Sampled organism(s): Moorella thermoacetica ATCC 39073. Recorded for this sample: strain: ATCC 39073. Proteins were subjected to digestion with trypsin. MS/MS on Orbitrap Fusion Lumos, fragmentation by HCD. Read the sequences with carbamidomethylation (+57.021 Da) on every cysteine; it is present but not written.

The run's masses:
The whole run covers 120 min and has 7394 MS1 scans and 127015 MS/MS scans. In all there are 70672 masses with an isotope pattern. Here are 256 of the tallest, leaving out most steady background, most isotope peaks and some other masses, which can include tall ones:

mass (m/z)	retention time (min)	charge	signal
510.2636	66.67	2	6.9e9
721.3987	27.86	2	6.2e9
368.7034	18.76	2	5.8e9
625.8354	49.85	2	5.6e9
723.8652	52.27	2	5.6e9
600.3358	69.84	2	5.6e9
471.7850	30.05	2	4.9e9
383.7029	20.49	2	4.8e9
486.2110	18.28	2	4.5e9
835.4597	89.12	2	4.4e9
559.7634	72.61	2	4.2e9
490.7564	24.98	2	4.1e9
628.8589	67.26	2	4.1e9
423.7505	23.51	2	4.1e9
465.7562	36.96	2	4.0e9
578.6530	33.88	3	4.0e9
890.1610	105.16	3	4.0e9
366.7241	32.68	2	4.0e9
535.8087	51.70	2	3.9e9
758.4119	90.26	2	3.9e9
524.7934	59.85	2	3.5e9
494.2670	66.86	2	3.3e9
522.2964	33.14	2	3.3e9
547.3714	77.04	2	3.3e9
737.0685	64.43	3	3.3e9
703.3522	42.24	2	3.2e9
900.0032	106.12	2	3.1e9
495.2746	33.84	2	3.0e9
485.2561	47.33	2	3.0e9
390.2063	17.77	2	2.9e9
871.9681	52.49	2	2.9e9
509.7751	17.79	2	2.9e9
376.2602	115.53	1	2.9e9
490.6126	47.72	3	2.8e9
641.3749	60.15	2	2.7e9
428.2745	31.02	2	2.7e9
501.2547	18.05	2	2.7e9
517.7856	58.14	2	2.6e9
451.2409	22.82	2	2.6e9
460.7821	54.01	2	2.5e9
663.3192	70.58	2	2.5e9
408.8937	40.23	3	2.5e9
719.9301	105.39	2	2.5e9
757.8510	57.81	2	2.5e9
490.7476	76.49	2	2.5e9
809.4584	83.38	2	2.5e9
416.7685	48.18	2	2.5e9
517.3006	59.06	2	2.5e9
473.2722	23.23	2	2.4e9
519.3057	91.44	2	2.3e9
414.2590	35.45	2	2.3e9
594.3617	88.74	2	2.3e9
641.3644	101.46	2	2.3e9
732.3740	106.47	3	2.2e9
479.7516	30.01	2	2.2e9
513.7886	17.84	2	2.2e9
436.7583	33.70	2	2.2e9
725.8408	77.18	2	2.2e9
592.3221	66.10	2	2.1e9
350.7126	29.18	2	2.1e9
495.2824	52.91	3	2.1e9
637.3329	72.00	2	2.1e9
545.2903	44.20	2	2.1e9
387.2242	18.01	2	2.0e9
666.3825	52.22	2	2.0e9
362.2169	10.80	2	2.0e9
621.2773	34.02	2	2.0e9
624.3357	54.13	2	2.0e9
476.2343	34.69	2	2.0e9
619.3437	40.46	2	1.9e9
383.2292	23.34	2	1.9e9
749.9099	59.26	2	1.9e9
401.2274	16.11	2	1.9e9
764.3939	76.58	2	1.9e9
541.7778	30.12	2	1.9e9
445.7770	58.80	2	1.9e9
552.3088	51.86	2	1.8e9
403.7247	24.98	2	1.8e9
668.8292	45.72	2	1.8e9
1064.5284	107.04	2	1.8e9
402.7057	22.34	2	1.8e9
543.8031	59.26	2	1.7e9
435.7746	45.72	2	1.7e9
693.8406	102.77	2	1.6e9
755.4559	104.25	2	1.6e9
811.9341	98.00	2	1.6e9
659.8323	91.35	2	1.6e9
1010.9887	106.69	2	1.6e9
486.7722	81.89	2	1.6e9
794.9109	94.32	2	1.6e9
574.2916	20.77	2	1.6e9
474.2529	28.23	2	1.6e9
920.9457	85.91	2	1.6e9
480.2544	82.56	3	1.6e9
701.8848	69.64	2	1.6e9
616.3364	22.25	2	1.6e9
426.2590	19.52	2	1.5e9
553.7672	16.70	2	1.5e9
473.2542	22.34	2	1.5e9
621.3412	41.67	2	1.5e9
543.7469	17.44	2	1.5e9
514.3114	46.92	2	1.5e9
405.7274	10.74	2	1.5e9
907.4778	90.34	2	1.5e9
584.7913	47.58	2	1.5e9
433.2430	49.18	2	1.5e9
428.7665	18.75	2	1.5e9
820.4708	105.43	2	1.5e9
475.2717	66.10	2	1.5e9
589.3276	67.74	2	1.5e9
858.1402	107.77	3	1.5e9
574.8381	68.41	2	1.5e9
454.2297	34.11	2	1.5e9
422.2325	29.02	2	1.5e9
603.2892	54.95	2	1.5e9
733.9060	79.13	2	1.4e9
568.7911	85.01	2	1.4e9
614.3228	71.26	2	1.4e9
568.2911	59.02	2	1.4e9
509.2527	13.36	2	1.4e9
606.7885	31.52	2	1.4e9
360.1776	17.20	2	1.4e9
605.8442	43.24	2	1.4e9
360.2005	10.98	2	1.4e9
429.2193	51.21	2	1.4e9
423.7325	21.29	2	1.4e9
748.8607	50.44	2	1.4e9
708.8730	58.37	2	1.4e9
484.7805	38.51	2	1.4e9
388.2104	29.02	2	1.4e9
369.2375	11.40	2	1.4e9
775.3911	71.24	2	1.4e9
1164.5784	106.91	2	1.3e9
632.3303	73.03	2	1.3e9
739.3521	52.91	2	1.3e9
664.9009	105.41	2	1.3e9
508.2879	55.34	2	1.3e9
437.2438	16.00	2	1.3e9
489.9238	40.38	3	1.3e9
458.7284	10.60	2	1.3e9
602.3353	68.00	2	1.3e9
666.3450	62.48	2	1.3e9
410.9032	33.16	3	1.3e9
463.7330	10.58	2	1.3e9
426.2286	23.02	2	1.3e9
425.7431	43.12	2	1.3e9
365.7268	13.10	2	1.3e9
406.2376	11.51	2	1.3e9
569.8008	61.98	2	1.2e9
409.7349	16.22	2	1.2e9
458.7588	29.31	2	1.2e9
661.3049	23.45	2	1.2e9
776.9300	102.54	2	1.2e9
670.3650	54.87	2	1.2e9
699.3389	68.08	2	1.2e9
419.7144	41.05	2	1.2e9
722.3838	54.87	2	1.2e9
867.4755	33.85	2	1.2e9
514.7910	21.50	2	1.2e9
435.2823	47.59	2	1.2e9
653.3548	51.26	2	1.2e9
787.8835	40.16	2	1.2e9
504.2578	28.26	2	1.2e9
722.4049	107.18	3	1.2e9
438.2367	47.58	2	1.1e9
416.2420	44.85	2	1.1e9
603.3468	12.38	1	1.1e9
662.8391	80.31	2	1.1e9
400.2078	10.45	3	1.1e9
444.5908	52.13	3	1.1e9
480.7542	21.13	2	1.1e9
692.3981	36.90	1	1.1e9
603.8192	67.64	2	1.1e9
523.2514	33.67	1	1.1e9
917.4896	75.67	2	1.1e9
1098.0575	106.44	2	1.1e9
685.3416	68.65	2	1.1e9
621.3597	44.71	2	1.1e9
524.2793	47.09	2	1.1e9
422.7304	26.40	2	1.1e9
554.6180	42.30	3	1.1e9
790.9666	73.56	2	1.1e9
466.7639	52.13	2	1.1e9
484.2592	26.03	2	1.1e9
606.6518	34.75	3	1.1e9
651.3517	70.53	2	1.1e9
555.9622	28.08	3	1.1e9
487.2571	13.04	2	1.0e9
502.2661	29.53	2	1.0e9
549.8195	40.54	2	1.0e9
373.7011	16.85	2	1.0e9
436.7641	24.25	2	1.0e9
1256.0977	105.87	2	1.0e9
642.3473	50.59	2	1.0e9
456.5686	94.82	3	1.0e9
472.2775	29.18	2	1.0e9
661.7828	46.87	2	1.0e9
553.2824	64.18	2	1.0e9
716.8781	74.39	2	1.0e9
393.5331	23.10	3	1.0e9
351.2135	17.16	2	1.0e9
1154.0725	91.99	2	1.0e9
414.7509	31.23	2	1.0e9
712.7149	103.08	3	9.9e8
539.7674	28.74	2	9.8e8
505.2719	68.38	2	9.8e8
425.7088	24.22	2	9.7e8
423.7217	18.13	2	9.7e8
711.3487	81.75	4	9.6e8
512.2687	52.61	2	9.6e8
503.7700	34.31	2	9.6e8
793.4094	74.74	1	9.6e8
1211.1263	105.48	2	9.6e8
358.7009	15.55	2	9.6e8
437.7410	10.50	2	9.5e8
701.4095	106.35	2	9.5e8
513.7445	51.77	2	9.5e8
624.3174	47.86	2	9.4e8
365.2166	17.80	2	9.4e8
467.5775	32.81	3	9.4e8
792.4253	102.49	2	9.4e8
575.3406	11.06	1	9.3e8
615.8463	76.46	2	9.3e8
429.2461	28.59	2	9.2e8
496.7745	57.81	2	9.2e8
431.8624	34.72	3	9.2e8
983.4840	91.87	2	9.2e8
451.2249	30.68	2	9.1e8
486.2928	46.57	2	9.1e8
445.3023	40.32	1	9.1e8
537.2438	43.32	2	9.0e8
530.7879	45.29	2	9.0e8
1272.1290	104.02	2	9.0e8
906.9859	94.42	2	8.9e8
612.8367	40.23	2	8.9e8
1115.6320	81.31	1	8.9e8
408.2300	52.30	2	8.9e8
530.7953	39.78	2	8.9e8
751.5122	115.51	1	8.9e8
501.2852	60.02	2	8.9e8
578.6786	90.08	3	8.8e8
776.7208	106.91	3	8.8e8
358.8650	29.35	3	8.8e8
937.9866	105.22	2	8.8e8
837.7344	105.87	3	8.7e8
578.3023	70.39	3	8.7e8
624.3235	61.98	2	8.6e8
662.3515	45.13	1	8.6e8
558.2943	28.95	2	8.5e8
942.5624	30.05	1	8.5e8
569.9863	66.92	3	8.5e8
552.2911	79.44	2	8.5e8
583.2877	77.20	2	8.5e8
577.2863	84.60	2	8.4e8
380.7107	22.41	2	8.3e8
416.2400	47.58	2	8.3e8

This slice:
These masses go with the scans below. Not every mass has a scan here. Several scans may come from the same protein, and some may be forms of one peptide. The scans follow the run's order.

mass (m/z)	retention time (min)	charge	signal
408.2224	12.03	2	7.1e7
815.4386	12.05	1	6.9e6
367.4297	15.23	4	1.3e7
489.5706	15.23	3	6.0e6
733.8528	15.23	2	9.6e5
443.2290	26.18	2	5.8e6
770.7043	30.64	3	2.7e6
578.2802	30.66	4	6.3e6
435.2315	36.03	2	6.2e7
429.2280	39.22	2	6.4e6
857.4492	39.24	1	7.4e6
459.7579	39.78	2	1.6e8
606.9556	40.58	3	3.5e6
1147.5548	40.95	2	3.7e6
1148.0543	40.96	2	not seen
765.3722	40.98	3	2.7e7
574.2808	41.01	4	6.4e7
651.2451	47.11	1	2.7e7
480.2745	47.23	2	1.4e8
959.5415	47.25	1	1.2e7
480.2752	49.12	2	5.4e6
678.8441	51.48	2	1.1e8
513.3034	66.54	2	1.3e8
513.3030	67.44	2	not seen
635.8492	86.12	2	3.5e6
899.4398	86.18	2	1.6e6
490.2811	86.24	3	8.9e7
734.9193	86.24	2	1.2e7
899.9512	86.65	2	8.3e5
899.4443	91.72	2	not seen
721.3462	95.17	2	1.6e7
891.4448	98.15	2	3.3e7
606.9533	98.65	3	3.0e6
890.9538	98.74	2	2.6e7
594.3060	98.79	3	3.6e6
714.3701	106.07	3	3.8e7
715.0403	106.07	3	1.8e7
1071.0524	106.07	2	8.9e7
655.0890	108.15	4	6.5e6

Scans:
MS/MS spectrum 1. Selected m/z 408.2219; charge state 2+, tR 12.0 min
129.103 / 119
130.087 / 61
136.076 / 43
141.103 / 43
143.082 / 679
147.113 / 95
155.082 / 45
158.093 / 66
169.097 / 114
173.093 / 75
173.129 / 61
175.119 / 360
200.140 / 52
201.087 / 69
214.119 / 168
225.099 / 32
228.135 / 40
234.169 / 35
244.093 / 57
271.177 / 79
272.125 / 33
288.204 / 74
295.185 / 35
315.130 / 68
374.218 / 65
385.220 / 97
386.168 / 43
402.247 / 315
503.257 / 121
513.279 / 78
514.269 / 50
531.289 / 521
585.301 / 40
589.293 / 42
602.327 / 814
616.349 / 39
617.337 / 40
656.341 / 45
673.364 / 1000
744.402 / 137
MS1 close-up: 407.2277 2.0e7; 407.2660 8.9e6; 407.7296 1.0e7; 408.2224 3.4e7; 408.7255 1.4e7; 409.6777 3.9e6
Possible identities:
#1 AAAAENLR: 0.99
What each peak is: 143.08 -> b2, 158.09 -> y1-NH3, 173.09 -> AE-CO internal, 175.12 -> y1, 200.14 -> NL-CO internal, 201.09 -> AE internal, 214.12 -> b3, 228.14 -> NL internal, 244.09 -> EN internal, 271.18 -> y2-NH3, 272.13 -> AAE internal, 288.20 -> y2, 315.13 -> AEN internal, 385.22 -> y3-NH3, 386.17 -> AAEN internal, 402.25 -> y3, 513.28 -> y4-H2O, 531.29 -> y4, 585.30 -> y5-NH3, 602.33 -> y5, 656.34 -> y6-NH3, 673.36 -> y6, 744.40 -> y7

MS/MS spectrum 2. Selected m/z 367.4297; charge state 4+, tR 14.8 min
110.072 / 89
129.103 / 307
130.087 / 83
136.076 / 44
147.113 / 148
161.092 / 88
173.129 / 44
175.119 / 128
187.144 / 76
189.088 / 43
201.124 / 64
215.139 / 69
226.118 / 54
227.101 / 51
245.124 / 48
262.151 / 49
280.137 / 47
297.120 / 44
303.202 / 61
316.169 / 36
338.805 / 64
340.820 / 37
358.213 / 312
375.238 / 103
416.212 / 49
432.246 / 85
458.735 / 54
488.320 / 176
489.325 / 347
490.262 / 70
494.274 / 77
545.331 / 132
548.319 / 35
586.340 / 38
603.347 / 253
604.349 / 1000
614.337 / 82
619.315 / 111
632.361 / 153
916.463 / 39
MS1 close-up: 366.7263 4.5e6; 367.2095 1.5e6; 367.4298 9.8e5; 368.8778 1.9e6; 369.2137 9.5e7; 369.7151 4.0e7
Possible identities:
#1 MGPQHPSTHGVYR: 0.85
What each peak is: 110.07 -> imm. H, 136.08 -> imm. Y, 175.12 -> y1, 316.17 -> y5++, 458.74 -> y8++, 494.27 -> y4, 916.46 -> y8

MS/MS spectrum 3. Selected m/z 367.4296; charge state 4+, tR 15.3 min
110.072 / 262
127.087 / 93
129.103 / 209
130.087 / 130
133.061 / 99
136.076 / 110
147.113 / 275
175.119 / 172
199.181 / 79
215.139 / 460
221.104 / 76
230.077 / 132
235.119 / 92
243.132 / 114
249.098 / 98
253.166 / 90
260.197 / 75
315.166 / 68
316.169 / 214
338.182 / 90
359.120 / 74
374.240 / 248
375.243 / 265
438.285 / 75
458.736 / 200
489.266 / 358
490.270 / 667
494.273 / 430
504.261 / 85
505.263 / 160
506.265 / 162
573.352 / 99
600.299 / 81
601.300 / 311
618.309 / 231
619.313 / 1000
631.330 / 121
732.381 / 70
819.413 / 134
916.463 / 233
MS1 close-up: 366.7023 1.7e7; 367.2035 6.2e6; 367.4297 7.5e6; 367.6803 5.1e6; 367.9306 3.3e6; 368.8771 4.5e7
The same precursor as scan 2 and at about the same time. Shared peaks include scan 2's y1, y4, y5++, y8 and y8++.
Possible identities:
#1 MGPQHPSTHGVYR: 0.99
What each peak is: 110.07 -> imm. H, 136.08 -> imm. Y, 175.12 -> y1, 316.17 -> y5++, 338.18 -> y2, 458.74 -> y8++, 494.27 -> y4, 631.33 -> y5, 732.38 -> y6, 819.41 -> y7, 916.46 -> y8

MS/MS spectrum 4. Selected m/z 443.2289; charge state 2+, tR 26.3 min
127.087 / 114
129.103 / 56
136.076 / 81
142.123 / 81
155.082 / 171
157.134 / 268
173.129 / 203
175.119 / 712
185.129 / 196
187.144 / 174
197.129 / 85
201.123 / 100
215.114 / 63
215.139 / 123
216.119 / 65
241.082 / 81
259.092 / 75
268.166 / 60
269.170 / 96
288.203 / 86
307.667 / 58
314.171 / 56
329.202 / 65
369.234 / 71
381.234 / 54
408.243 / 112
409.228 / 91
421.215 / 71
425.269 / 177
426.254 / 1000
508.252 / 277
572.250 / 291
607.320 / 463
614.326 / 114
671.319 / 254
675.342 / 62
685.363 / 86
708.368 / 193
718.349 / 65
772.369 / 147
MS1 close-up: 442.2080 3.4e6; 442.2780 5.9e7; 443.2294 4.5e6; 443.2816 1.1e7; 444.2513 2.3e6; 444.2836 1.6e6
Possible identities:
#1 LTVSYM[Oxidation]R: 0.99
What each peak is: 136.08 -> imm. Y, 175.12 -> y1, 187.14 -> a2, 197.13 -> b2-H2O, 215.14 -> b2, 508.25 -> y4-CH4SO, 572.25 -> y4, 607.32 -> y5-CH4SO, 671.32 -> y5, 708.37 -> y6-CH4SO, 772.37 -> y6

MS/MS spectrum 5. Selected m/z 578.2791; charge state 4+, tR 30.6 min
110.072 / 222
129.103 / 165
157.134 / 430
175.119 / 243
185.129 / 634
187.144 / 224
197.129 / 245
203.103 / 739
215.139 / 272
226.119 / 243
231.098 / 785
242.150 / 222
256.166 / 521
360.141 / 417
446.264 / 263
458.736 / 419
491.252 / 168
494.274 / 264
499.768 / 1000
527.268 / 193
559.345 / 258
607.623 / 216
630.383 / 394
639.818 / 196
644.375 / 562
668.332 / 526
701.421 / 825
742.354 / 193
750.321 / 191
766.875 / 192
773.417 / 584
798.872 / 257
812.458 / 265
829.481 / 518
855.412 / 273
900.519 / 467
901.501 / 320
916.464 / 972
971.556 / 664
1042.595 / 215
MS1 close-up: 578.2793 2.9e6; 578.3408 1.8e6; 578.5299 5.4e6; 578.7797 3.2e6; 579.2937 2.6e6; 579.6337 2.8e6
Relative to scan 2, this peptide measures about 843.40 Da heavier. Recurring here: scan 2's y1, y4, y8 and y8++.
Possible identities:
#1 TEEIQLNM[Oxidation]GPQHPSTHGVYR: 0.99
What each peak is: 110.07 -> imm. H, 175.12 -> y1, 203.10 -> a2, 231.10 -> b2, 360.14 -> b3, 458.74 -> y8++, 494.27 -> y4, 527.27 -> y9++, 639.82 -> y11++, 668.33 -> y12++, 766.88 -> y14-CH4SO++, 798.87 -> y14++, 855.41 -> y15++, 916.46 -> y8

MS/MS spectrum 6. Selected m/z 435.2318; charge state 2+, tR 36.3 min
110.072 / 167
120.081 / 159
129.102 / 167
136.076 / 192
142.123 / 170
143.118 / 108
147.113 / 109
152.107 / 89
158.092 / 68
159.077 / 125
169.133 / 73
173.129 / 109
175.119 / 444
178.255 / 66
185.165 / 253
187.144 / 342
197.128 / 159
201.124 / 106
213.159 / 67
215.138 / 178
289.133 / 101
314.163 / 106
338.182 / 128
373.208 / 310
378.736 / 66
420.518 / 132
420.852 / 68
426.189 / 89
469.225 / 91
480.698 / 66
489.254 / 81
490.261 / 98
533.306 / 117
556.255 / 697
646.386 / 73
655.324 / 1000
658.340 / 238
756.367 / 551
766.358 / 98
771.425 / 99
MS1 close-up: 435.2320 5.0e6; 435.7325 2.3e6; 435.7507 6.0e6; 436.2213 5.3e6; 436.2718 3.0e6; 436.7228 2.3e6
Against scan 4, this peptide measures about 15.99 Da lighter. Shared peaks include scan 4's b2 and y1. Shifted by that mass: scan 4's y4 to 556.26, y5 to 655.32, y6 to 756.37.
Possible identities:
#1 LTVSYMR: 0.99
What each peak is: 136.08 -> imm. Y, 158.09 -> y1-NH3, 173.13 -> TV-CO internal, 175.12 -> y1, 187.14 -> a2, 197.13 -> b2-H2O, 201.12 -> TV internal, 215.14 -> b2, 289.13 -> y2-NH3, 469.23 -> y3, 556.26 -> y4, 655.32 -> y5, 756.37 -> y6

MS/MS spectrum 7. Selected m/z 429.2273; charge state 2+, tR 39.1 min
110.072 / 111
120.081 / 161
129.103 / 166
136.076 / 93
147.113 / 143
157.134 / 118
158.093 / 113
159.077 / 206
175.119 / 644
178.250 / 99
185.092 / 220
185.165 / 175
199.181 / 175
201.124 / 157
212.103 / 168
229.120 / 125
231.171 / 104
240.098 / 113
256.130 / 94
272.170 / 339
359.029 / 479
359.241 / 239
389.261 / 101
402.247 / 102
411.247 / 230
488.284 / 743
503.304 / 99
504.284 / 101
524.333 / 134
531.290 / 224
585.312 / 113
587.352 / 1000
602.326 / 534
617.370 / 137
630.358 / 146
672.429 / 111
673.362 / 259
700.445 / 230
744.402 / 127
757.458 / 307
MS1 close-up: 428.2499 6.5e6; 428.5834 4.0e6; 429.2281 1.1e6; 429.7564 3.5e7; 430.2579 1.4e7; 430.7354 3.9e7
Relative to scan 1, the neutral mass is about 42.01 Da heavier. Recurring here: that scan's y1, y3, y4, y5, y6 and y7. Moved by the same mass: that scan's b2 to 185.09, b3 to 256.13.
Possible identities:
#1 [Acetyl]-AAAAENLR: 0.99
What each peak is: 158.09 -> y1-NH3, 175.12 -> y1, 185.09 -> b2, 256.13 -> b3, 402.25 -> y3, 531.29 -> y4, 602.33 -> y5, 673.36 -> y6, 744.40 -> y7
Probably co-isolated: TGLVELAR (2+), giving 159.08 -> b2, 359.24 -> y3, 488.28 -> y4, 587.35 -> y5, 757.46 -> y7

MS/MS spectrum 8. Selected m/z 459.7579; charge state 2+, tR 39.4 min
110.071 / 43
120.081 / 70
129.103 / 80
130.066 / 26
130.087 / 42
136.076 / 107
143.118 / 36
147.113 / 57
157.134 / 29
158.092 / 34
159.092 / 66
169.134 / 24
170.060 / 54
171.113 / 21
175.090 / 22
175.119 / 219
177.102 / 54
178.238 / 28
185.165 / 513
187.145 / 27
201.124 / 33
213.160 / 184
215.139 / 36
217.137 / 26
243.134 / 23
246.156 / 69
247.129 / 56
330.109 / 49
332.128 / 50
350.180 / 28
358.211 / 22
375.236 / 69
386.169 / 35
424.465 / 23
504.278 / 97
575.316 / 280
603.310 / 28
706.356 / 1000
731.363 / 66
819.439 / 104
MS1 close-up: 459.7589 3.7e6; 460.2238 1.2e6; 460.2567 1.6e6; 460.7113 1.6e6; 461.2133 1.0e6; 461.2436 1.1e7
Possible identities:
#1 VIMAELSR: 0.99
What each peak is: 158.09 -> y1-NH3, 175.12 -> y1, 185.17 -> a2, 201.12 -> LS internal, 213.16 -> b2, 215.14 -> EL-CO internal, 243.13 -> EL internal, 332.13 -> MAE internal, 358.21 -> y3-NH3, 375.24 -> y3, 504.28 -> y4, 575.32 -> y5, 706.36 -> y6, 819.44 -> y7

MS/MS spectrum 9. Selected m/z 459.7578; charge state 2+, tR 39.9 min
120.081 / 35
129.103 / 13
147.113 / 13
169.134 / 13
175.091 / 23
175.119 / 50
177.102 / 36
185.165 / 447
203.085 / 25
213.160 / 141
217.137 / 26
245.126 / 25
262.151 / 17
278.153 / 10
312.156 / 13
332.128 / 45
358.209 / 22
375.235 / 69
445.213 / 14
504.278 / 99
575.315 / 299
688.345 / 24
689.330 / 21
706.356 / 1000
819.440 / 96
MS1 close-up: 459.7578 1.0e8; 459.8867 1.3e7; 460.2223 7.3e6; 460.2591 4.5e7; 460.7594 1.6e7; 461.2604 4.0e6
Same precursor as scan 8 and at about the same time. The peaks in common include scan 8's b2, y1, y3, y4, y5, y6 and y7.
Possible identities:
#1 VIMAELSR: 0.99
What each peak is: 175.09 -> MA-CO internal, 175.12 -> y1, 185.17 -> a2, 203.09 -> MA internal, 213.16 -> b2, 245.13 -> y2-NH3, 262.15 -> y2, 332.13 -> MAE internal, 358.21 -> y3-NH3, 375.24 -> y3, 445.21 -> IMAE internal, 504.28 -> y4, 575.32 -> y5, 688.35 -> y6-H2O, 689.33 -> y6-NH3, 706.36 -> y6, 819.44 -> y7

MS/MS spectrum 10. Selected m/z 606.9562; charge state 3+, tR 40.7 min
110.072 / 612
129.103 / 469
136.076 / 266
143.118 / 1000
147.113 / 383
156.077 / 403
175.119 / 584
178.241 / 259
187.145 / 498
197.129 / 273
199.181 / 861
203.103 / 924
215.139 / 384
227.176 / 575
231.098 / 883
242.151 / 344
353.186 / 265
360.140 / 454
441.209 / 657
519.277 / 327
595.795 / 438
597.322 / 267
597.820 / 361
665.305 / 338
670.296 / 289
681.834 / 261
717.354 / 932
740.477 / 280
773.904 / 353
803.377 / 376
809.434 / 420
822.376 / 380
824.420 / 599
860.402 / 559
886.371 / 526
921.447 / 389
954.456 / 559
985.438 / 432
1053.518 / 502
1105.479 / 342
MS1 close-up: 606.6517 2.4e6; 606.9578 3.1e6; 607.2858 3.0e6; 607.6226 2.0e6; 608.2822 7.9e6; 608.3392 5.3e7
Possible identities:
#1 TEEIQLNMGPQHPSTH: 0.90
What each peak is: 110.07 -> imm. H, 156.08 -> y1, 203.10 -> a2, 231.10 -> b2, 360.14 -> b3, 441.21 -> y4, 665.31 -> y12-NH3++, 803.38 -> y7, 860.40 -> y8, 1105.48 -> y10

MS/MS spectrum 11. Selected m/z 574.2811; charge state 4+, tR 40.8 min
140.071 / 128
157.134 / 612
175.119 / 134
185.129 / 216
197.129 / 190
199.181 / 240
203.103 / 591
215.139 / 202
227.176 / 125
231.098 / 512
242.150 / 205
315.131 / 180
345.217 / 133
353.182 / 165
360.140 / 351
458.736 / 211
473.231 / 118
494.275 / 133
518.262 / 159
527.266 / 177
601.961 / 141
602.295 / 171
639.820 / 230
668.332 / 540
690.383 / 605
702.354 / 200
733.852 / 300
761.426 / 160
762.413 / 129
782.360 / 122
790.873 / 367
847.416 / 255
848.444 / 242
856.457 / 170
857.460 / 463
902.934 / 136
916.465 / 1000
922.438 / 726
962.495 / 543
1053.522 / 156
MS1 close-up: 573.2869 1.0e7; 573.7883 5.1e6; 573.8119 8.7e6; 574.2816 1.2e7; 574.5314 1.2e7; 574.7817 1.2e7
Relative to scan 5, the neutral mass is about 15.99 Da lighter. The peaks in common include scan 5's b3, y1, y4, y8, y8++, y9++, y11++ and y12++. Moved by the same mass, divided by the ion's charge: that scan's y14++ to 790.87, y15++ to 847.42.
Possible identities:
#1 TEEIQLNMGPQHPSTHGVYR: 0.99
What each peak is: 175.12 -> y1, 203.10 -> a2, 231.10 -> b2, 242.15 -> IQ internal, 360.14 -> b3, 458.74 -> y8++, 494.28 -> y4, 518.26 -> y9-H2O++, 527.27 -> y9++, 639.82 -> y11++, 668.33 -> y12++, 733.85 -> y13++, 782.36 -> y14-NH3++, 790.87 -> y14++, 847.42 -> y15++, 902.93 -> y16-NH3++, 916.47 -> y8, 1053.52 -> y9

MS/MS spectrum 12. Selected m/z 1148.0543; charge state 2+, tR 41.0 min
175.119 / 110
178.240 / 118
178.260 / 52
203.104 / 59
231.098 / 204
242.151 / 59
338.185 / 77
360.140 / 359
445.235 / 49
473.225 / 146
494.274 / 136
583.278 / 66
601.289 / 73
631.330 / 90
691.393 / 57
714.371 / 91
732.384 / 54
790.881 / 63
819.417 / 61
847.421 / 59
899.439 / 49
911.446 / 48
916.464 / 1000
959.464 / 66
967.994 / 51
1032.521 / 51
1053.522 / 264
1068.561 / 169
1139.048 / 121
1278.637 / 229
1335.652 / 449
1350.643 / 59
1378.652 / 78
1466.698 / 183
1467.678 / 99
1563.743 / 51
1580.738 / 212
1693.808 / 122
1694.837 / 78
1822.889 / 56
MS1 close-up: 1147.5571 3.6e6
Possible identities:
#1 TEEIQLNMGPQHPSTHGVYR with an M+1 precursor: 0.99
What each peak is: 175.12 -> y1, 203.10 -> a2, 231.10 -> b2, 242.15 -> IQ internal, 338.19 -> y2, 360.14 -> b3, 473.23 -> b4, 494.27 -> y4, 583.28 -> b5-H2O, 601.29 -> b5, 631.33 -> y5, 714.37 -> b6, 732.38 -> y6, 790.88 -> y14++, 819.42 -> y7, 847.42 -> y15++, 899.44 -> y8-NH3, 911.45 -> y16++, 916.46 -> y8, 959.46 -> b8, 967.99 -> y17++, 1032.52 -> y18++, 1053.52 -> y9, 1139.05 -> precursor-NH3++, 1278.64 -> y11, 1335.65 -> y12, 1350.64 -> a12, 1378.65 -> b12, 1466.70 -> y13, 1563.74 -> y14-NH3, 1580.74 -> y14, 1693.81 -> y15

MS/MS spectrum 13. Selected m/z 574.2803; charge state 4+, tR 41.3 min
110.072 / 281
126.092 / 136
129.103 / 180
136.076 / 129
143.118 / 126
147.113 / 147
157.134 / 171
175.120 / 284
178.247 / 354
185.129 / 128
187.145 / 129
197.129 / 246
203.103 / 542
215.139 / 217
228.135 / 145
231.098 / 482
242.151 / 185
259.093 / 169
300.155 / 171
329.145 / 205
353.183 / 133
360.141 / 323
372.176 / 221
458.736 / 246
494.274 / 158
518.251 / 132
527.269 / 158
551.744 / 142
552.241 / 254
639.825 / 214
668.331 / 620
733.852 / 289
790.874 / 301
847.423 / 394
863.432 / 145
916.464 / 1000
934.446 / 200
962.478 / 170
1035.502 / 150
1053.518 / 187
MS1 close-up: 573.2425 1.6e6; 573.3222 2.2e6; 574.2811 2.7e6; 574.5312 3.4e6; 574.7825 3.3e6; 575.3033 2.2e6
The same precursor as scan 11. Recurring here: scan 11's y8++, y9, y9++, y11++, y12++, y13++, y14++ and y15++.
Possible identities:
#1 TEEIQLNMGPQHPSTHGVYR: 0.99
What each peak is: 110.07 -> imm. H, 136.08 -> imm. Y, 175.12 -> y1, 203.10 -> a2, 228.14 -> LN internal, 231.10 -> b2, 242.15 -> IQ internal, 259.09 -> EE internal, 360.14 -> b3, 372.18 -> EEI internal, 458.74 -> y8++, 494.27 -> y4, 527.27 -> y9++, 639.83 -> y11++, 668.33 -> y12++, 733.85 -> y13++, 790.87 -> y14++, 847.42 -> y15++, 916.46 -> y8, 1053.52 -> y9

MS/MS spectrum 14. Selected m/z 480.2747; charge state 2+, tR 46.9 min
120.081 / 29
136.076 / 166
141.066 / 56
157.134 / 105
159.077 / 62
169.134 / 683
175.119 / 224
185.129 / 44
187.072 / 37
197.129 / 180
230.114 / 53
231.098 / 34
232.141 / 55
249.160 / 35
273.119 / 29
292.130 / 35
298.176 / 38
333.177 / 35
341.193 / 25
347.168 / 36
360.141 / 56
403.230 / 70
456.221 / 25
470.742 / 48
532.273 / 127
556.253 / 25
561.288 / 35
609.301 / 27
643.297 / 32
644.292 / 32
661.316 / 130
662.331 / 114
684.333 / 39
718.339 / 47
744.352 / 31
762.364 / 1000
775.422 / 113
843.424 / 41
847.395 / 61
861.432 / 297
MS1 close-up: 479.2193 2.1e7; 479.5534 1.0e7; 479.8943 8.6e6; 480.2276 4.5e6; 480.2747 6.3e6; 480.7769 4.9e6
Possible identities:
#1 ALLTLDGEK: 0.90
What each peak is: 157.13 -> a2, 185.13 -> b2, 333.18 -> y3, 561.29 -> y5, 662.33 -> y6, 775.42 -> y7

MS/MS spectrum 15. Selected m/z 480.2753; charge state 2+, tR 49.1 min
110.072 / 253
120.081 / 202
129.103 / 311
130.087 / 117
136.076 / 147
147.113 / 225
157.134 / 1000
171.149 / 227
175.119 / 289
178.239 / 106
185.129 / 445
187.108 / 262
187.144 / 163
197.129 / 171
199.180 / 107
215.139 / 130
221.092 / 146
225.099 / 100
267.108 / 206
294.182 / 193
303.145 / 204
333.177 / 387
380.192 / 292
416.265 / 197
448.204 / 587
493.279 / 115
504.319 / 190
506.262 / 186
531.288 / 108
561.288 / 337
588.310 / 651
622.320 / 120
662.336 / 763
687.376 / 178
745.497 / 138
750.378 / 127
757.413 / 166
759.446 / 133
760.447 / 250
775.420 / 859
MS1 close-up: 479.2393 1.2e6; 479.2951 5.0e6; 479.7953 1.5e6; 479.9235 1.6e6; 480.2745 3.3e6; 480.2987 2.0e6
Same precursor as scan 14, but 2 min later. Recurring here: scan 14's b2, y3, y5, y6 and y7.
Possible identities:
#1 ALLTLDGEK: 0.99
What each peak is: 129.10 -> y1-H2O, 130.09 -> y1-NH3, 147.11 -> y1, 157.13 -> a2, 185.13 -> b2, 187.14 -> LT-CO internal, 197.13 -> LT-H2O internal, 215.14 -> LT internal, 333.18 -> y3, 448.20 -> y4, 561.29 -> y5, 662.34 -> y6, 757.41 -> y7-H2O, 775.42 -> y7

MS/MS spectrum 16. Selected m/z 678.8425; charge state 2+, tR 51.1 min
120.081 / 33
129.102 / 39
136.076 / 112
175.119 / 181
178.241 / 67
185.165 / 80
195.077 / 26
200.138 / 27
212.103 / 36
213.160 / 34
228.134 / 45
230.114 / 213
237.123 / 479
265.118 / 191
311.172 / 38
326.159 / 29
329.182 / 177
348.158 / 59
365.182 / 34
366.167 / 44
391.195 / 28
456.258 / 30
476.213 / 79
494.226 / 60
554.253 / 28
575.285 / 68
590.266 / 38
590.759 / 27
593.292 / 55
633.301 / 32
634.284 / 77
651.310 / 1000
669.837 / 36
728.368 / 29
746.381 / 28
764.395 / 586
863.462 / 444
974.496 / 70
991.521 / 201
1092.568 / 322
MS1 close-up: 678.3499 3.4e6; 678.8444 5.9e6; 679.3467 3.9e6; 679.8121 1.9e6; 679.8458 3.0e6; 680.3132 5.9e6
Possible identities:
#1 TYTQVIPYTDR: 0.99
What each peak is: 136.08 -> imm. Y, 175.12 -> y1, 185.17 -> VI-CO internal, 200.14 -> QV-CO internal, 212.10 -> TQ-H2O internal, 213.16 -> VI internal, 228.13 -> QV internal, 230.11 -> TQ internal, 237.12 -> a2, 265.12 -> b2, 311.17 -> TQV-H2O internal, 326.16 -> y5++, 329.18 -> TQV internal, 348.16 -> b3-H2O, 366.17 -> b3, 391.20 -> y3, 476.21 -> b4-H2O, 494.23 -> b4, 554.25 -> y4, 575.29 -> b5-H2O, 593.29 -> b5, 633.30 -> y5-H2O, 634.28 -> y5-NH3, 651.31 -> y5, 669.84 -> precursor-H2O++, 746.38 -> y6-H2O, 764.40 -> y6, 863.46 -> y7, 974.50 -> y8-NH3, 991.52 -> y8, 1092.57 -> y9

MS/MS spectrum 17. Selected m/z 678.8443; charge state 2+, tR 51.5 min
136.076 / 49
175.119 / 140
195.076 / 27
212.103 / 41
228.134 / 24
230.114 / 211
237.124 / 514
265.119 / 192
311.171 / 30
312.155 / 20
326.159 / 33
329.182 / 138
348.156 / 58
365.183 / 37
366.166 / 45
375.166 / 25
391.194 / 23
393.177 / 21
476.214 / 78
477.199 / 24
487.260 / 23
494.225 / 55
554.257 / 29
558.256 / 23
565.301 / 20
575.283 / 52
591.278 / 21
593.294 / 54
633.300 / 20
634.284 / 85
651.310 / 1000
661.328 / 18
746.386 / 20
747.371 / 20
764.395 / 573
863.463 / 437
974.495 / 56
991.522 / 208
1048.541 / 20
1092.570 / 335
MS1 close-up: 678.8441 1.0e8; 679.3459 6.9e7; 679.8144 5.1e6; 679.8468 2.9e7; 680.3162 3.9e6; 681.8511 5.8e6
Same precursor as scan 16 and at about the same time. The peaks in common include that scan's y3, y4, y5, y5++, y6, y7, y8 and y9.
Possible identities:
#1 TYTQVIPYTDR: 0.99
What each peak is: 136.08 -> imm. Y, 175.12 -> y1, 212.10 -> TQ-H2O internal, 228.13 -> QV internal, 230.11 -> TQ internal, 237.12 -> a2, 265.12 -> b2, 311.17 -> TQV-H2O internal, 326.16 -> y5++, 329.18 -> TQV internal, 348.16 -> b3-H2O, 366.17 -> b3, 375.17 -> YTQ-H2O internal, 391.19 -> y3, 393.18 -> YTQ internal, 476.21 -> b4-H2O, 477.20 -> b4-NH3, 487.26 -> y8-H2O++, 494.23 -> b4, 554.26 -> y4, 565.30 -> a5, 575.28 -> b5-H2O, 593.29 -> b5, 633.30 -> y5-H2O, 634.28 -> y5-NH3, 651.31 -> y5, 746.39 -> y6-H2O, 747.37 -> y6-NH3, 764.40 -> y6, 863.46 -> y7, 974.50 -> y8-NH3, 991.52 -> y8, 1092.57 -> y9

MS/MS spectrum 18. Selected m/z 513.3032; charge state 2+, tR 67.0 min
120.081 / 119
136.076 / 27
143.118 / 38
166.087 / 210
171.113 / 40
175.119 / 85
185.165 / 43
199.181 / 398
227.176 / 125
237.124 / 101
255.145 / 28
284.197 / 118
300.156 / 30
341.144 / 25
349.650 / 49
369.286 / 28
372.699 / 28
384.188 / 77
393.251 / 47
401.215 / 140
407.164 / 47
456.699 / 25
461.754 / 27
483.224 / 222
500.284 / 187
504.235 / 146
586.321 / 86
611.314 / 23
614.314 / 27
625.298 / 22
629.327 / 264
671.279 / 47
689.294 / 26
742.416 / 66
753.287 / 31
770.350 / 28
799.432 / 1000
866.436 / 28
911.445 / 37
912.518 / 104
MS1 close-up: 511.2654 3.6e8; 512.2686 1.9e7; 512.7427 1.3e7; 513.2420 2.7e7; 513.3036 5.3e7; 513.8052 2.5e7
Possible identities:
#1 LLGLEVPER: 0.99
What each peak is: 143.12 -> LG-CO internal, 171.11 -> LG internal, 175.12 -> y1, 199.18 -> a2, 227.18 -> b2, 284.20 -> b3, 300.16 -> GLE internal, 384.19 -> y3-NH3, 401.22 -> y3, 500.28 -> y4, 611.31 -> y5-H2O, 629.33 -> y5, 742.42 -> y6, 799.43 -> y7, 912.52 -> y8

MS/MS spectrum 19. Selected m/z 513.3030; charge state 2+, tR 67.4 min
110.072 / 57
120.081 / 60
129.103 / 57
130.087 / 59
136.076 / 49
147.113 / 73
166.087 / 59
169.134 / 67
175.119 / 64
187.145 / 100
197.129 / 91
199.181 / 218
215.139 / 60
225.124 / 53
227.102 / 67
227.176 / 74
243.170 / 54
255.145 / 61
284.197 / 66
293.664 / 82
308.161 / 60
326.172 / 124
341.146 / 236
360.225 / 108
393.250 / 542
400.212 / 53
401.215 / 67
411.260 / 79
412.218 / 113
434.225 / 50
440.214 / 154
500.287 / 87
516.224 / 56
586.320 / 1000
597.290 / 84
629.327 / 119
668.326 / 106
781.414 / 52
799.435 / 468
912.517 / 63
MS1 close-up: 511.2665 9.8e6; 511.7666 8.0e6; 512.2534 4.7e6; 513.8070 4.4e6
The same precursor as scan 18 and at about the same time. Shared peaks include that scan's b2, b3, y1, y3, y4, y5, y7 and y8.
Possible identities:
#1 LLGLEVPER: 0.99
What each peak is: 175.12 -> y1, 199.18 -> a2, 227.18 -> b2, 284.20 -> b3, 308.16 -> EVP-H2O internal, 326.17 -> EVP internal, 401.22 -> y3, 500.29 -> y4, 629.33 -> y5, 799.44 -> y7, 912.52 -> y8

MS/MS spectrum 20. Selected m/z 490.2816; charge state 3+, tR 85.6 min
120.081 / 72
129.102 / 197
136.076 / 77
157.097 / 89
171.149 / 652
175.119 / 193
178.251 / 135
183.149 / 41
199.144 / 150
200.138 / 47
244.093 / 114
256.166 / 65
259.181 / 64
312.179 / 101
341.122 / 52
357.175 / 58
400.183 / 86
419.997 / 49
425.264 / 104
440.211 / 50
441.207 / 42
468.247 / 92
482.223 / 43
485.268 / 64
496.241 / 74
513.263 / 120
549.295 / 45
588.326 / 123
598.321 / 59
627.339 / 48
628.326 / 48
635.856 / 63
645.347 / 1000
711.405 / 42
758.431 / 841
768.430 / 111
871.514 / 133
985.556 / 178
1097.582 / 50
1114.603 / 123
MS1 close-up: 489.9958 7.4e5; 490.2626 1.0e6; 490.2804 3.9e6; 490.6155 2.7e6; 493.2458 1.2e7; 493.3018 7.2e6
Possible identities:
#1 VVGVENIIGYLHR: 0.99
What each peak is: 129.10 -> VG-CO internal, 136.08 -> imm. Y, 157.10 -> VG internal, 171.15 -> a2, 175.12 -> y1, 199.14 -> b2, 244.09 -> EN internal, 256.17 -> b3, 312.18 -> y2, 357.18 -> ENI internal, 400.18 -> GVEN internal, 425.26 -> y3, 549.30 -> y9-NH3++, 588.33 -> y4, 598.32 -> b6, 627.34 -> y11-NH3++, 628.33 -> y5-NH3, 645.35 -> y5, 711.41 -> b7, 758.43 -> y6, 871.51 -> y7, 985.56 -> y8, 1097.58 -> y9-NH3, 1114.60 -> y9

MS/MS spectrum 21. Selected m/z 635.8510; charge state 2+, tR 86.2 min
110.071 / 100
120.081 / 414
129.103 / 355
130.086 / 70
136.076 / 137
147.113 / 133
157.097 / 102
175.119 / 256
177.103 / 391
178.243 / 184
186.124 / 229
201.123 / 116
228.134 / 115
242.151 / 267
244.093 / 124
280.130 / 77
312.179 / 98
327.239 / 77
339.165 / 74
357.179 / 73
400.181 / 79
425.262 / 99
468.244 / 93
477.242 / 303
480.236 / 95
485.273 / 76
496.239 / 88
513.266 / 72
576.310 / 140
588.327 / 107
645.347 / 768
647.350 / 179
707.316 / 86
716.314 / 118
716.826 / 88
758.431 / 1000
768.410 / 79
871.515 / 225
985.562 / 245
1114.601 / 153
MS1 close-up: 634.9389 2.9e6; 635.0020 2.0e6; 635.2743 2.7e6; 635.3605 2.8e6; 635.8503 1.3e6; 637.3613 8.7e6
Against scan 20, this peptide measures about 198.14 Da lighter. The peaks in common include that scan's y2, y3, y4, y5, y6, y7, y8 and y9. Shifted by that mass: that scan's b6 to 400.18 (b4 here), b7 to 513.27 (b5 here).
Possible identities:
#1 GVENIIGYLHR: 0.99
What each peak is: 110.07 -> imm. H, 129.10 -> a2, 136.08 -> imm. Y, 157.10 -> b2, 175.12 -> y1, 228.13 -> NI internal, 244.09 -> EN internal, 312.18 -> y2, 339.17 -> ENI-H2O internal, 357.18 -> ENI internal, 400.18 -> b4, 425.26 -> y3, 485.27 -> a5, 496.24 -> b5-NH3, 513.27 -> b5, 588.33 -> y4, 645.35 -> y5, 758.43 -> y6, 871.52 -> y7, 985.56 -> y8, 1114.60 -> y9

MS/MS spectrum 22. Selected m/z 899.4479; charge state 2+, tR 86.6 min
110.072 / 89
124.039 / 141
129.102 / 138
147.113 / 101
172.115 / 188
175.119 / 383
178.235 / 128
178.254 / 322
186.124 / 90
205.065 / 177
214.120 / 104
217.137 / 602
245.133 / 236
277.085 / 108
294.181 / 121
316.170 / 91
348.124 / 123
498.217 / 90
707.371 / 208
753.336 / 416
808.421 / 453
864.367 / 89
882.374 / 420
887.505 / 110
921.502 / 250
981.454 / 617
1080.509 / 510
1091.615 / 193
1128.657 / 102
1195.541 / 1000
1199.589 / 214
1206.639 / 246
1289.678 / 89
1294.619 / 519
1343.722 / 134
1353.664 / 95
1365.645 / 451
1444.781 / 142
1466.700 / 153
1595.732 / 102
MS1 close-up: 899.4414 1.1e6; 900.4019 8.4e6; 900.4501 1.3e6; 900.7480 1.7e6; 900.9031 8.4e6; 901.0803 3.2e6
Possible identities:
#1 MIAEM[Oxidation]N[Deamidated]GLITGNEIFK: 0.90
What each peak is: 129.10 -> y1-H2O, 147.11 -> y1, 217.14 -> a2, 245.13 -> b2, 294.18 -> y2, 316.17 -> b3, 348.12 -> AEM[Oxidation] internal, 707.37 -> y6, 808.42 -> y7, 921.50 -> y8, 1091.62 -> y10, 1206.64 -> y11, 1289.68 -> y12-CH4SO, 1353.66 -> y12

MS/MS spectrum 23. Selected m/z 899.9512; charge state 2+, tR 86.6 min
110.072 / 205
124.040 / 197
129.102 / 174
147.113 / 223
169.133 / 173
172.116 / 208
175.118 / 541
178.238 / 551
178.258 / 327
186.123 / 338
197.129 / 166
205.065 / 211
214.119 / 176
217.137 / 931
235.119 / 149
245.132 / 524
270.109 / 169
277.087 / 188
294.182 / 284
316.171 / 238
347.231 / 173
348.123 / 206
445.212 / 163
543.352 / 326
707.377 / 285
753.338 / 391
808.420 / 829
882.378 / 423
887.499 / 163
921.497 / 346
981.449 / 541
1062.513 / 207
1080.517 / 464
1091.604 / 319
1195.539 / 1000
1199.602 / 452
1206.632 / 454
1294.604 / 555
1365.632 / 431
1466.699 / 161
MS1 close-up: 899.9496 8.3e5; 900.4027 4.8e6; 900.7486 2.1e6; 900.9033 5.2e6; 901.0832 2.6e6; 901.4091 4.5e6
Possible identities:
#1 MIAEM[Oxidation]N[Deamidated]GLITGNEIFK with an M+1 precursor: 0.85
#2 MIAEM[Oxidation]NGLITGNEIFK with an M+2 precursor: 0.05
Either deamidation, or the instrument picked a heavier isotope.
What each peak is (first sequence): 129.10 -> y1-H2O, 147.11 -> y1, 217.14 -> a2, 245.13 -> b2, 294.18 -> y2, 316.17 -> b3, 348.12 -> AEM[Oxidation] internal, 445.21 -> b4, 707.38 -> y6, 808.42 -> y7, 921.50 -> y8, 1091.60 -> y10, 1206.63 -> y11

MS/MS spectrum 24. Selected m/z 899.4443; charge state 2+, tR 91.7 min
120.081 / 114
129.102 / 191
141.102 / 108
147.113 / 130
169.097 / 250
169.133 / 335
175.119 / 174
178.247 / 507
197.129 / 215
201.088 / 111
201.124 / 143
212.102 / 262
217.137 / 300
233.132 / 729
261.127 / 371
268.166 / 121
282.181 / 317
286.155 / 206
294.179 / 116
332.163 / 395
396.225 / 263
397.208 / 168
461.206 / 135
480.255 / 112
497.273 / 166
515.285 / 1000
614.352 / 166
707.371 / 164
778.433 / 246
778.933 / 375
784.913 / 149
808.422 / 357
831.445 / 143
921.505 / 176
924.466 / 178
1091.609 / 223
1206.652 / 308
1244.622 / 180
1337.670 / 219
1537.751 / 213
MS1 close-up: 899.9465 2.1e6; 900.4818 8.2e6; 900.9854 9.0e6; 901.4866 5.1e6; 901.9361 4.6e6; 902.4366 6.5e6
Same precursor as scan 22, but 5 min later. A modification may sit on another residue here, which would move the fragments between the two sites. The peaks in common include that scan's y1, y2, y6, y7, y8, y10 and y11.
Possible identities:
#1 M[Oxidation]IAEMN[Deamidated]GLITGNEIFK: 0.99
What each peak is: 120.08 -> imm. F, 129.10 -> y1-H2O, 147.11 -> y1, 197.13 -> b2-CH4SO, 233.13 -> a2, 261.13 -> b2, 268.17 -> b3-CH4SO, 294.18 -> y2, 332.16 -> b3, 397.21 -> b4-CH4SO, 461.21 -> b4, 707.37 -> y6, 808.42 -> y7, 921.51 -> y8, 1091.61 -> y10, 1206.65 -> y11, 1337.67 -> y12, 1537.75 -> y14

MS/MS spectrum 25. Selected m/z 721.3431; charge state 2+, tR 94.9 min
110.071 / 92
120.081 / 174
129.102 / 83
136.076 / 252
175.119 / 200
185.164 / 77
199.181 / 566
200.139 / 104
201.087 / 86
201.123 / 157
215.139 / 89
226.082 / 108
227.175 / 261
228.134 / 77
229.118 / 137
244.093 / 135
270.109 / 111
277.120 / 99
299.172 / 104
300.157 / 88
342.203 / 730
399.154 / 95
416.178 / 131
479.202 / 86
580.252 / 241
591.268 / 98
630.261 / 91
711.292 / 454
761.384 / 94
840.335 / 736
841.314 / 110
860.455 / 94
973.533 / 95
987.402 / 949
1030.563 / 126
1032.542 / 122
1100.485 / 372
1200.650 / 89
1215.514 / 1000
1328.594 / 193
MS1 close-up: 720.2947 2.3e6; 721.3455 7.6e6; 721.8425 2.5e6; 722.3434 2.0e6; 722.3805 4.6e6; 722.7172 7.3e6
Possible identities:
#1 ILDLFEMTCGSR: 0.99
What each peak is: 120.08 -> imm. F, 175.12 -> y1, 199.18 -> a2, 201.12 -> LD-CO internal, 227.18 -> b2, 229.12 -> LD internal, 277.12 -> FE internal, 342.20 -> b3, 479.20 -> y4, 580.25 -> y5, 711.29 -> y6, 840.34 -> y7, 987.40 -> y8, 1100.49 -> y9, 1215.51 -> y10, 1328.59 -> y11

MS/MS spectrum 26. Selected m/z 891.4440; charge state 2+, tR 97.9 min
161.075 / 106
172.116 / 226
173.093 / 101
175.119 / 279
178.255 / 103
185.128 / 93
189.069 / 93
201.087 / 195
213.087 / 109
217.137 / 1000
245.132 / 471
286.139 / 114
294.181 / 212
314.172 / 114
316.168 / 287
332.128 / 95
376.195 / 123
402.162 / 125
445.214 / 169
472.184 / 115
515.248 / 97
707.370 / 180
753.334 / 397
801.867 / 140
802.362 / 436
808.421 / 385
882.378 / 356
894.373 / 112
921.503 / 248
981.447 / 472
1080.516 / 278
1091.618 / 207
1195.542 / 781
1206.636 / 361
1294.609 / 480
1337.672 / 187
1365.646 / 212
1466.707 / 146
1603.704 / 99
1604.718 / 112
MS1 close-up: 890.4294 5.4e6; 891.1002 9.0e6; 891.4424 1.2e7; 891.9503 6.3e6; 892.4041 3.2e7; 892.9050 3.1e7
Compared with scan 24, the neutral mass is about 16.00 Da lighter. The peaks in common include that scan's y2, y6, y7, y8, y10, y11 and y12. Shifted by that mass: that scan's b2 to 245.13, b3 to 316.17, b4 to 445.21.
Possible identities:
#1 MIAEMN[Deamidated]GLITGNEIFK: 0.99
What each peak is: 217.14 -> a2, 245.13 -> b2, 286.14 -> N[Deamidated]GL internal, 294.18 -> y2, 314.17 -> IAE internal, 316.17 -> b3, 332.13 -> AEM internal, 402.16 -> TGNE internal, 445.21 -> b4, 707.37 -> y6, 808.42 -> y7, 921.50 -> y8, 1091.62 -> y10, 1206.64 -> y11, 1337.67 -> y12, 1466.71 -> y13

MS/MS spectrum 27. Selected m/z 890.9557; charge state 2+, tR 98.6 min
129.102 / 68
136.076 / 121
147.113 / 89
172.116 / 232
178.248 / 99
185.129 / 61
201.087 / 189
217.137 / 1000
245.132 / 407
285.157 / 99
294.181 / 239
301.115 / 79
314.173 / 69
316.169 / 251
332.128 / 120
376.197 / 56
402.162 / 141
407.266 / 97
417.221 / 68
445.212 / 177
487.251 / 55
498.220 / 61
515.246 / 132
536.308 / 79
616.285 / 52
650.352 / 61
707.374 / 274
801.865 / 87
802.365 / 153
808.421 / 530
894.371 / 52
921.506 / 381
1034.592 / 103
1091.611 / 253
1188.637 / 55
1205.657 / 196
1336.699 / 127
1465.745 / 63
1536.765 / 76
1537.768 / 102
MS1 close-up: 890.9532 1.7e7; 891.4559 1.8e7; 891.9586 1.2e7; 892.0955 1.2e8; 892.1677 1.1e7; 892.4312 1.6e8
Compared with scan 26, the neutral mass is about 0.98 Da lighter. Shared peaks include scan 26's b2, b3, b4, y2, y6, y7, y8 and y10. Shifted by that mass: that scan's y11 to 1205.66, y12 to 1336.70, y13 to 1465.75.
Possible identities:
#1 MIAEMNGLITGNEIFK: 0.99
What each peak is: 129.10 -> y1-H2O, 147.11 -> y1, 185.13 -> IA internal, 201.09 -> AE internal, 217.14 -> a2, 245.13 -> b2, 285.16 -> NGL internal, 294.18 -> y2, 301.12 -> GNE internal, 314.17 -> IAE internal, 316.17 -> b3, 332.13 -> AEM internal, 402.16 -> TGNE internal, 407.27 -> y3, 445.21 -> b4, 536.31 -> y4, 650.35 -> y5, 707.37 -> y6, 808.42 -> y7, 921.51 -> y8, 1034.59 -> y9, 1091.61 -> y10, 1188.64 -> y11-NH3, 1205.66 -> y11, 1336.70 -> y12, 1465.75 -> y13, 1536.77 -> y14, 1537.77 -> y14 M+1

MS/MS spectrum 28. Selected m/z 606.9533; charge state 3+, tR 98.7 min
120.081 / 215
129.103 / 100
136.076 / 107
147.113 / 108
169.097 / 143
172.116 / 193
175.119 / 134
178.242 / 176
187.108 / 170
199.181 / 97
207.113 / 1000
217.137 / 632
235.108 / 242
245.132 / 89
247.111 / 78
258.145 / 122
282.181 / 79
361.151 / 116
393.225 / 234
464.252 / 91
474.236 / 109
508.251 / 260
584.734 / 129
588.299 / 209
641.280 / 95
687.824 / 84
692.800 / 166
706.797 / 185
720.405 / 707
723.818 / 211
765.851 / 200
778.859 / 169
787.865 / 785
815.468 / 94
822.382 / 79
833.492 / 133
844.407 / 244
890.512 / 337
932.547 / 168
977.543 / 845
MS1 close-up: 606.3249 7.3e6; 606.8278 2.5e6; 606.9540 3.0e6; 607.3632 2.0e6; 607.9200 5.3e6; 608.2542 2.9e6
Possible identities:
#1 MIAEMNGLITGNEIFK + a calcium ion in place of two protons (+37.947 Da) (site open): 0.25
What each peak is: 120.08 -> imm. F, 129.10 -> y1-H2O, 147.11 -> y1, 217.14 -> a2, 245.13 -> b2, 687.82 -> y12++, 778.86 -> y14-H2O++, 787.87 -> y14++, 844.41 -> y15++

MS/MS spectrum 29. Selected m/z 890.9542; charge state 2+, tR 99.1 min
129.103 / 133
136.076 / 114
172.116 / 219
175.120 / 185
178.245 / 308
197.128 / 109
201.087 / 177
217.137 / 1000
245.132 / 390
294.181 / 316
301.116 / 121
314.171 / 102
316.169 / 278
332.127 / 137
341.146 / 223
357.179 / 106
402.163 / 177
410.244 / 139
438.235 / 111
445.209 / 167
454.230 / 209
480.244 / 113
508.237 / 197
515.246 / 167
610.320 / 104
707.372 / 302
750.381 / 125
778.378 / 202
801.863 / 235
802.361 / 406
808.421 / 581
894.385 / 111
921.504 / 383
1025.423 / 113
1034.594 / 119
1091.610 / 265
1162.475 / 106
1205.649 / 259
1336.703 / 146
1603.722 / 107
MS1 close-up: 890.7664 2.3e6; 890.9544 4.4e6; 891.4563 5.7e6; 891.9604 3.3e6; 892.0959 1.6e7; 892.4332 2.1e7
Same precursor as scan 27. The peaks in common include scan 27's y2, y6, y7, y8, y9, y10, y11 and y12.
Possible identities:
#1 MIAEMNGLITGNEIFK: 0.99
What each peak is: 129.10 -> y1-H2O, 201.09 -> AE internal, 217.14 -> a2, 245.13 -> b2, 294.18 -> y2, 301.12 -> GNE internal, 314.17 -> IAE internal, 316.17 -> b3, 332.13 -> AEM internal, 357.18 -> NEI internal, 402.16 -> TGNE internal, 445.21 -> b4, 707.37 -> y6, 808.42 -> y7, 921.50 -> y8, 1034.59 -> y9, 1091.61 -> y10, 1205.65 -> y11, 1336.70 -> y12

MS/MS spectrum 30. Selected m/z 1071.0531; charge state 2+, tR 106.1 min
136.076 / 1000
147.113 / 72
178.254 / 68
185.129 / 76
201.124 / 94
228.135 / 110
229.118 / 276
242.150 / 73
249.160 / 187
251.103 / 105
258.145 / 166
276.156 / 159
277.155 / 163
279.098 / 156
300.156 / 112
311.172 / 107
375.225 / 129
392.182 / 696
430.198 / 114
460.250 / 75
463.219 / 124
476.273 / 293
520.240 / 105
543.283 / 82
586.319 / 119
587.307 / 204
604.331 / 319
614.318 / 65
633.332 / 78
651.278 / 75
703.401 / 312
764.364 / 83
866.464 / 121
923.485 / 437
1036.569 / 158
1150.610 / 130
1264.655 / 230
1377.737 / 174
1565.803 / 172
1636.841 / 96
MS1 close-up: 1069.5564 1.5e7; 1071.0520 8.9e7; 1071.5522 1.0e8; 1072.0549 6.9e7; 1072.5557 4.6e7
Possible identities:
#1 LDYLAGMLNNLGYVQTVEK: 0.99
What each peak is: 136.08 -> imm. Y, 147.11 -> y1, 185.13 -> LA internal, 201.12 -> a2, 228.14 -> LN internal, 229.12 -> b2, 242.15 -> LAG internal, 249.16 -> YL-CO internal, 251.10 -> DY-CO internal, 258.15 -> y2-H2O, 276.16 -> y2, 277.16 -> YL internal, 279.10 -> DY internal, 375.23 -> y3, 392.18 -> b3, 463.22 -> DYLA internal, 476.27 -> y4, 586.32 -> y5-H2O, 587.31 -> y5-NH3, 604.33 -> y5, 633.33 -> b6, 703.40 -> y6, 764.36 -> b7, 866.46 -> y7, 923.49 -> y8, 1036.57 -> y9, 1150.61 -> y10, 1264.66 -> y11, 1377.74 -> y12, 1565.80 -> y14, 1636.84 -> y15

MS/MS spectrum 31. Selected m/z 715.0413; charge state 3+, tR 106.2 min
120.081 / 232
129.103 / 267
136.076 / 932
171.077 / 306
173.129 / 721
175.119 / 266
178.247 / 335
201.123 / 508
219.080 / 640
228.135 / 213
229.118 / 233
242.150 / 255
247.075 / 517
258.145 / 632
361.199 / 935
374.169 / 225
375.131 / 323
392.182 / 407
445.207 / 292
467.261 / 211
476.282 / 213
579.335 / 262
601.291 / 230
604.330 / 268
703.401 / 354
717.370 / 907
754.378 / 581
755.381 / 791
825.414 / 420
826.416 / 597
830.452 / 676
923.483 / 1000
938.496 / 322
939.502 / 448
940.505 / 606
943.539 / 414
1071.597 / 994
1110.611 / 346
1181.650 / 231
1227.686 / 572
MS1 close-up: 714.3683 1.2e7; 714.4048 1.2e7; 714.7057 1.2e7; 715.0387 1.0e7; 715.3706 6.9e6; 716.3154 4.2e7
Possible identities:
#1 LDYLAGMLNNLGYVQTVEK with an M+2 precursor: 0.90
What each peak is: 129.10 -> y1-H2O, 136.08 -> imm. Y, 201.12 -> a2, 229.12 -> b2, 242.15 -> LAG internal, 258.15 -> y2-H2O, 374.17 -> b3-H2O, 392.18 -> b3, 604.33 -> y5, 703.40 -> y6, 923.48 -> y8

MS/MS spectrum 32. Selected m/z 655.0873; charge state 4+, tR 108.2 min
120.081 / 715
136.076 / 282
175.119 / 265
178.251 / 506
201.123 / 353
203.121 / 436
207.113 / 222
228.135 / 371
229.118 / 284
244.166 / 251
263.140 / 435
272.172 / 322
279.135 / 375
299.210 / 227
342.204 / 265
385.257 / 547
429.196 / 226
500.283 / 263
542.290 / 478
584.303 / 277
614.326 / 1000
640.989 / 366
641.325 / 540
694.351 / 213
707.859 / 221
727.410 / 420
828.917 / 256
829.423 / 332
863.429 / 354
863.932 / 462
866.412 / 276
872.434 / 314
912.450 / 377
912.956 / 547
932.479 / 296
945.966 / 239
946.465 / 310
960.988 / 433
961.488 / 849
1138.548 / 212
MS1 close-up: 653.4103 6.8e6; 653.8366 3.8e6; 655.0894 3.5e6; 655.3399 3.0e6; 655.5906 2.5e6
Possible identities:
#1 IGGVAADIPPGFLPALESFLNDLPR with a calcium ion in place of two protons (+37.947 Da) (unlocalised): 0.40
What each peak is: 120.08 -> imm. F, 175.12 -> y1, 228.14 -> b3, 272.17 -> y2, 385.26 -> y3, 500.28 -> y4, 584.30 -> b7, 614.33 -> y5, 727.41 -> y6, 863.93 -> y15++, 912.45 -> y16++, 912.96 -> y16++ M+1, 960.99 -> y17++, 961.49 -> y17++ M+1

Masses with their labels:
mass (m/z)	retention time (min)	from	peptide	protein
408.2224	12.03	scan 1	AAAAENLR	nuoD
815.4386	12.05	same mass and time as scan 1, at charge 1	AAAAENLR	nuoD
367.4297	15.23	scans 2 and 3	MGPQHPSTHGVYR	nuoD
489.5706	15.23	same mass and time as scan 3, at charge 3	MGPQHPSTHGVYR	nuoD
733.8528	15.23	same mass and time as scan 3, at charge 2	MGPQHPSTHGVYR	nuoD
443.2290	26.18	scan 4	LTVSYM[Oxidation]R	nuoD
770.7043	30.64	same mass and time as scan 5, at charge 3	TEEIQLNM[Oxidation]GPQHPSTHGVYR	nuoD
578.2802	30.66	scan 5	TEEIQLNM[Oxidation]GPQHPSTHGVYR	nuoD
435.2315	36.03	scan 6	LTVSYMR	nuoD
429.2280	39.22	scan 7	[Acetyl]-AAAAENLR	nuoD
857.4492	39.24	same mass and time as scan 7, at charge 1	[Acetyl]-AAAAENLR	nuoD
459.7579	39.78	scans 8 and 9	VIMAELSR	nuoD
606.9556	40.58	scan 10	TEEIQLNMGPQHPSTH	nuoD
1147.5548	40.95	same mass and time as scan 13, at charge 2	TEEIQLNMGPQHPSTHGVYR	nuoD
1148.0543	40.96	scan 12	TEEIQLNMGPQHPSTHGVYR with an M+1 precursor	nuoD
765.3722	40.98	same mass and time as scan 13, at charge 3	TEEIQLNMGPQHPSTHGVYR	nuoD
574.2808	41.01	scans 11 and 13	TEEIQLNMGPQHPSTHGVYR	nuoD
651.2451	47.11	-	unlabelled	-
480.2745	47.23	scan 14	ALLTLDGEK	nuoD
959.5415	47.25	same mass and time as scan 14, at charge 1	ALLTLDGEK	nuoD
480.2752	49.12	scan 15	ALLTLDGEK	nuoD
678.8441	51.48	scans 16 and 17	TYTQVIPYTDR	nuoD
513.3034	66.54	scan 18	LLGLEVPER	nuoD
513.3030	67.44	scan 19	LLGLEVPER	nuoD
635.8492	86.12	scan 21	GVENIIGYLHR	nuoD
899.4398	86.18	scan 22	MIAEM[Oxidation]N[Deamidated]GLITGNEIFK	nuoD
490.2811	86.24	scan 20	VVGVENIIGYLHR	nuoD
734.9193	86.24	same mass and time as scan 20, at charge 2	VVGVENIIGYLHR	nuoD
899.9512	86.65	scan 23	MIAEM[Oxidation]N[Deamidated]GLITGNEIFK with an M+1 precursor	nuoD
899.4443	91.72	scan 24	M[Oxidation]IAEMN[Deamidated]GLITGNEIFK	nuoD
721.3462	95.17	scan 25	ILDLFEMTCGSR	nuoD
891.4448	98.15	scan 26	MIAEMN[Deamidated]GLITGNEIFK	nuoD
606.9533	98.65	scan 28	MIAEMNGLITGNEIFK plus a calcium ion in place of two protons (+37.947 Da), site not determined (only a guess)	nuoD, if the peptide is right
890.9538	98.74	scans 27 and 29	MIAEMNGLITGNEIFK	nuoD
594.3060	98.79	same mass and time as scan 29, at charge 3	MIAEMNGLITGNEIFK	nuoD
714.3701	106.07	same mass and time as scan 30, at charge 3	LDYLAGMLNNLGYVQTVEK	nuoD
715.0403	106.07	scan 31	LDYLAGMLNNLGYVQTVEK with an M+2 precursor	nuoD
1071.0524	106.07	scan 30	LDYLAGMLNNLGYVQTVEK	nuoD
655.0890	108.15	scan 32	IGGVAADIPPGFLPALESFLNDLPR with a calcium ion in place of two protons (+37.947 Da) (unlocalised) (only a guess)	nuoD, if the peptide is right

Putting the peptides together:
- Scans 1, 2, 3, 4, 5, 6, 7, 8, 9, 10, 11, 12, 13, 14, 15, 16, 17, 18, 19, 20, 21, 22, 23, 24, 25, 26, 27, 29, 30 and 31: 14 peptides of NADH-quinone oxidoreductase subunit D (nuoD, Q2RJU4). These scans cover residues 2-51, 61-99, 105-112, 143-161 and 187-202 of its 371 residues. Scans 28 and 32 may belong here too.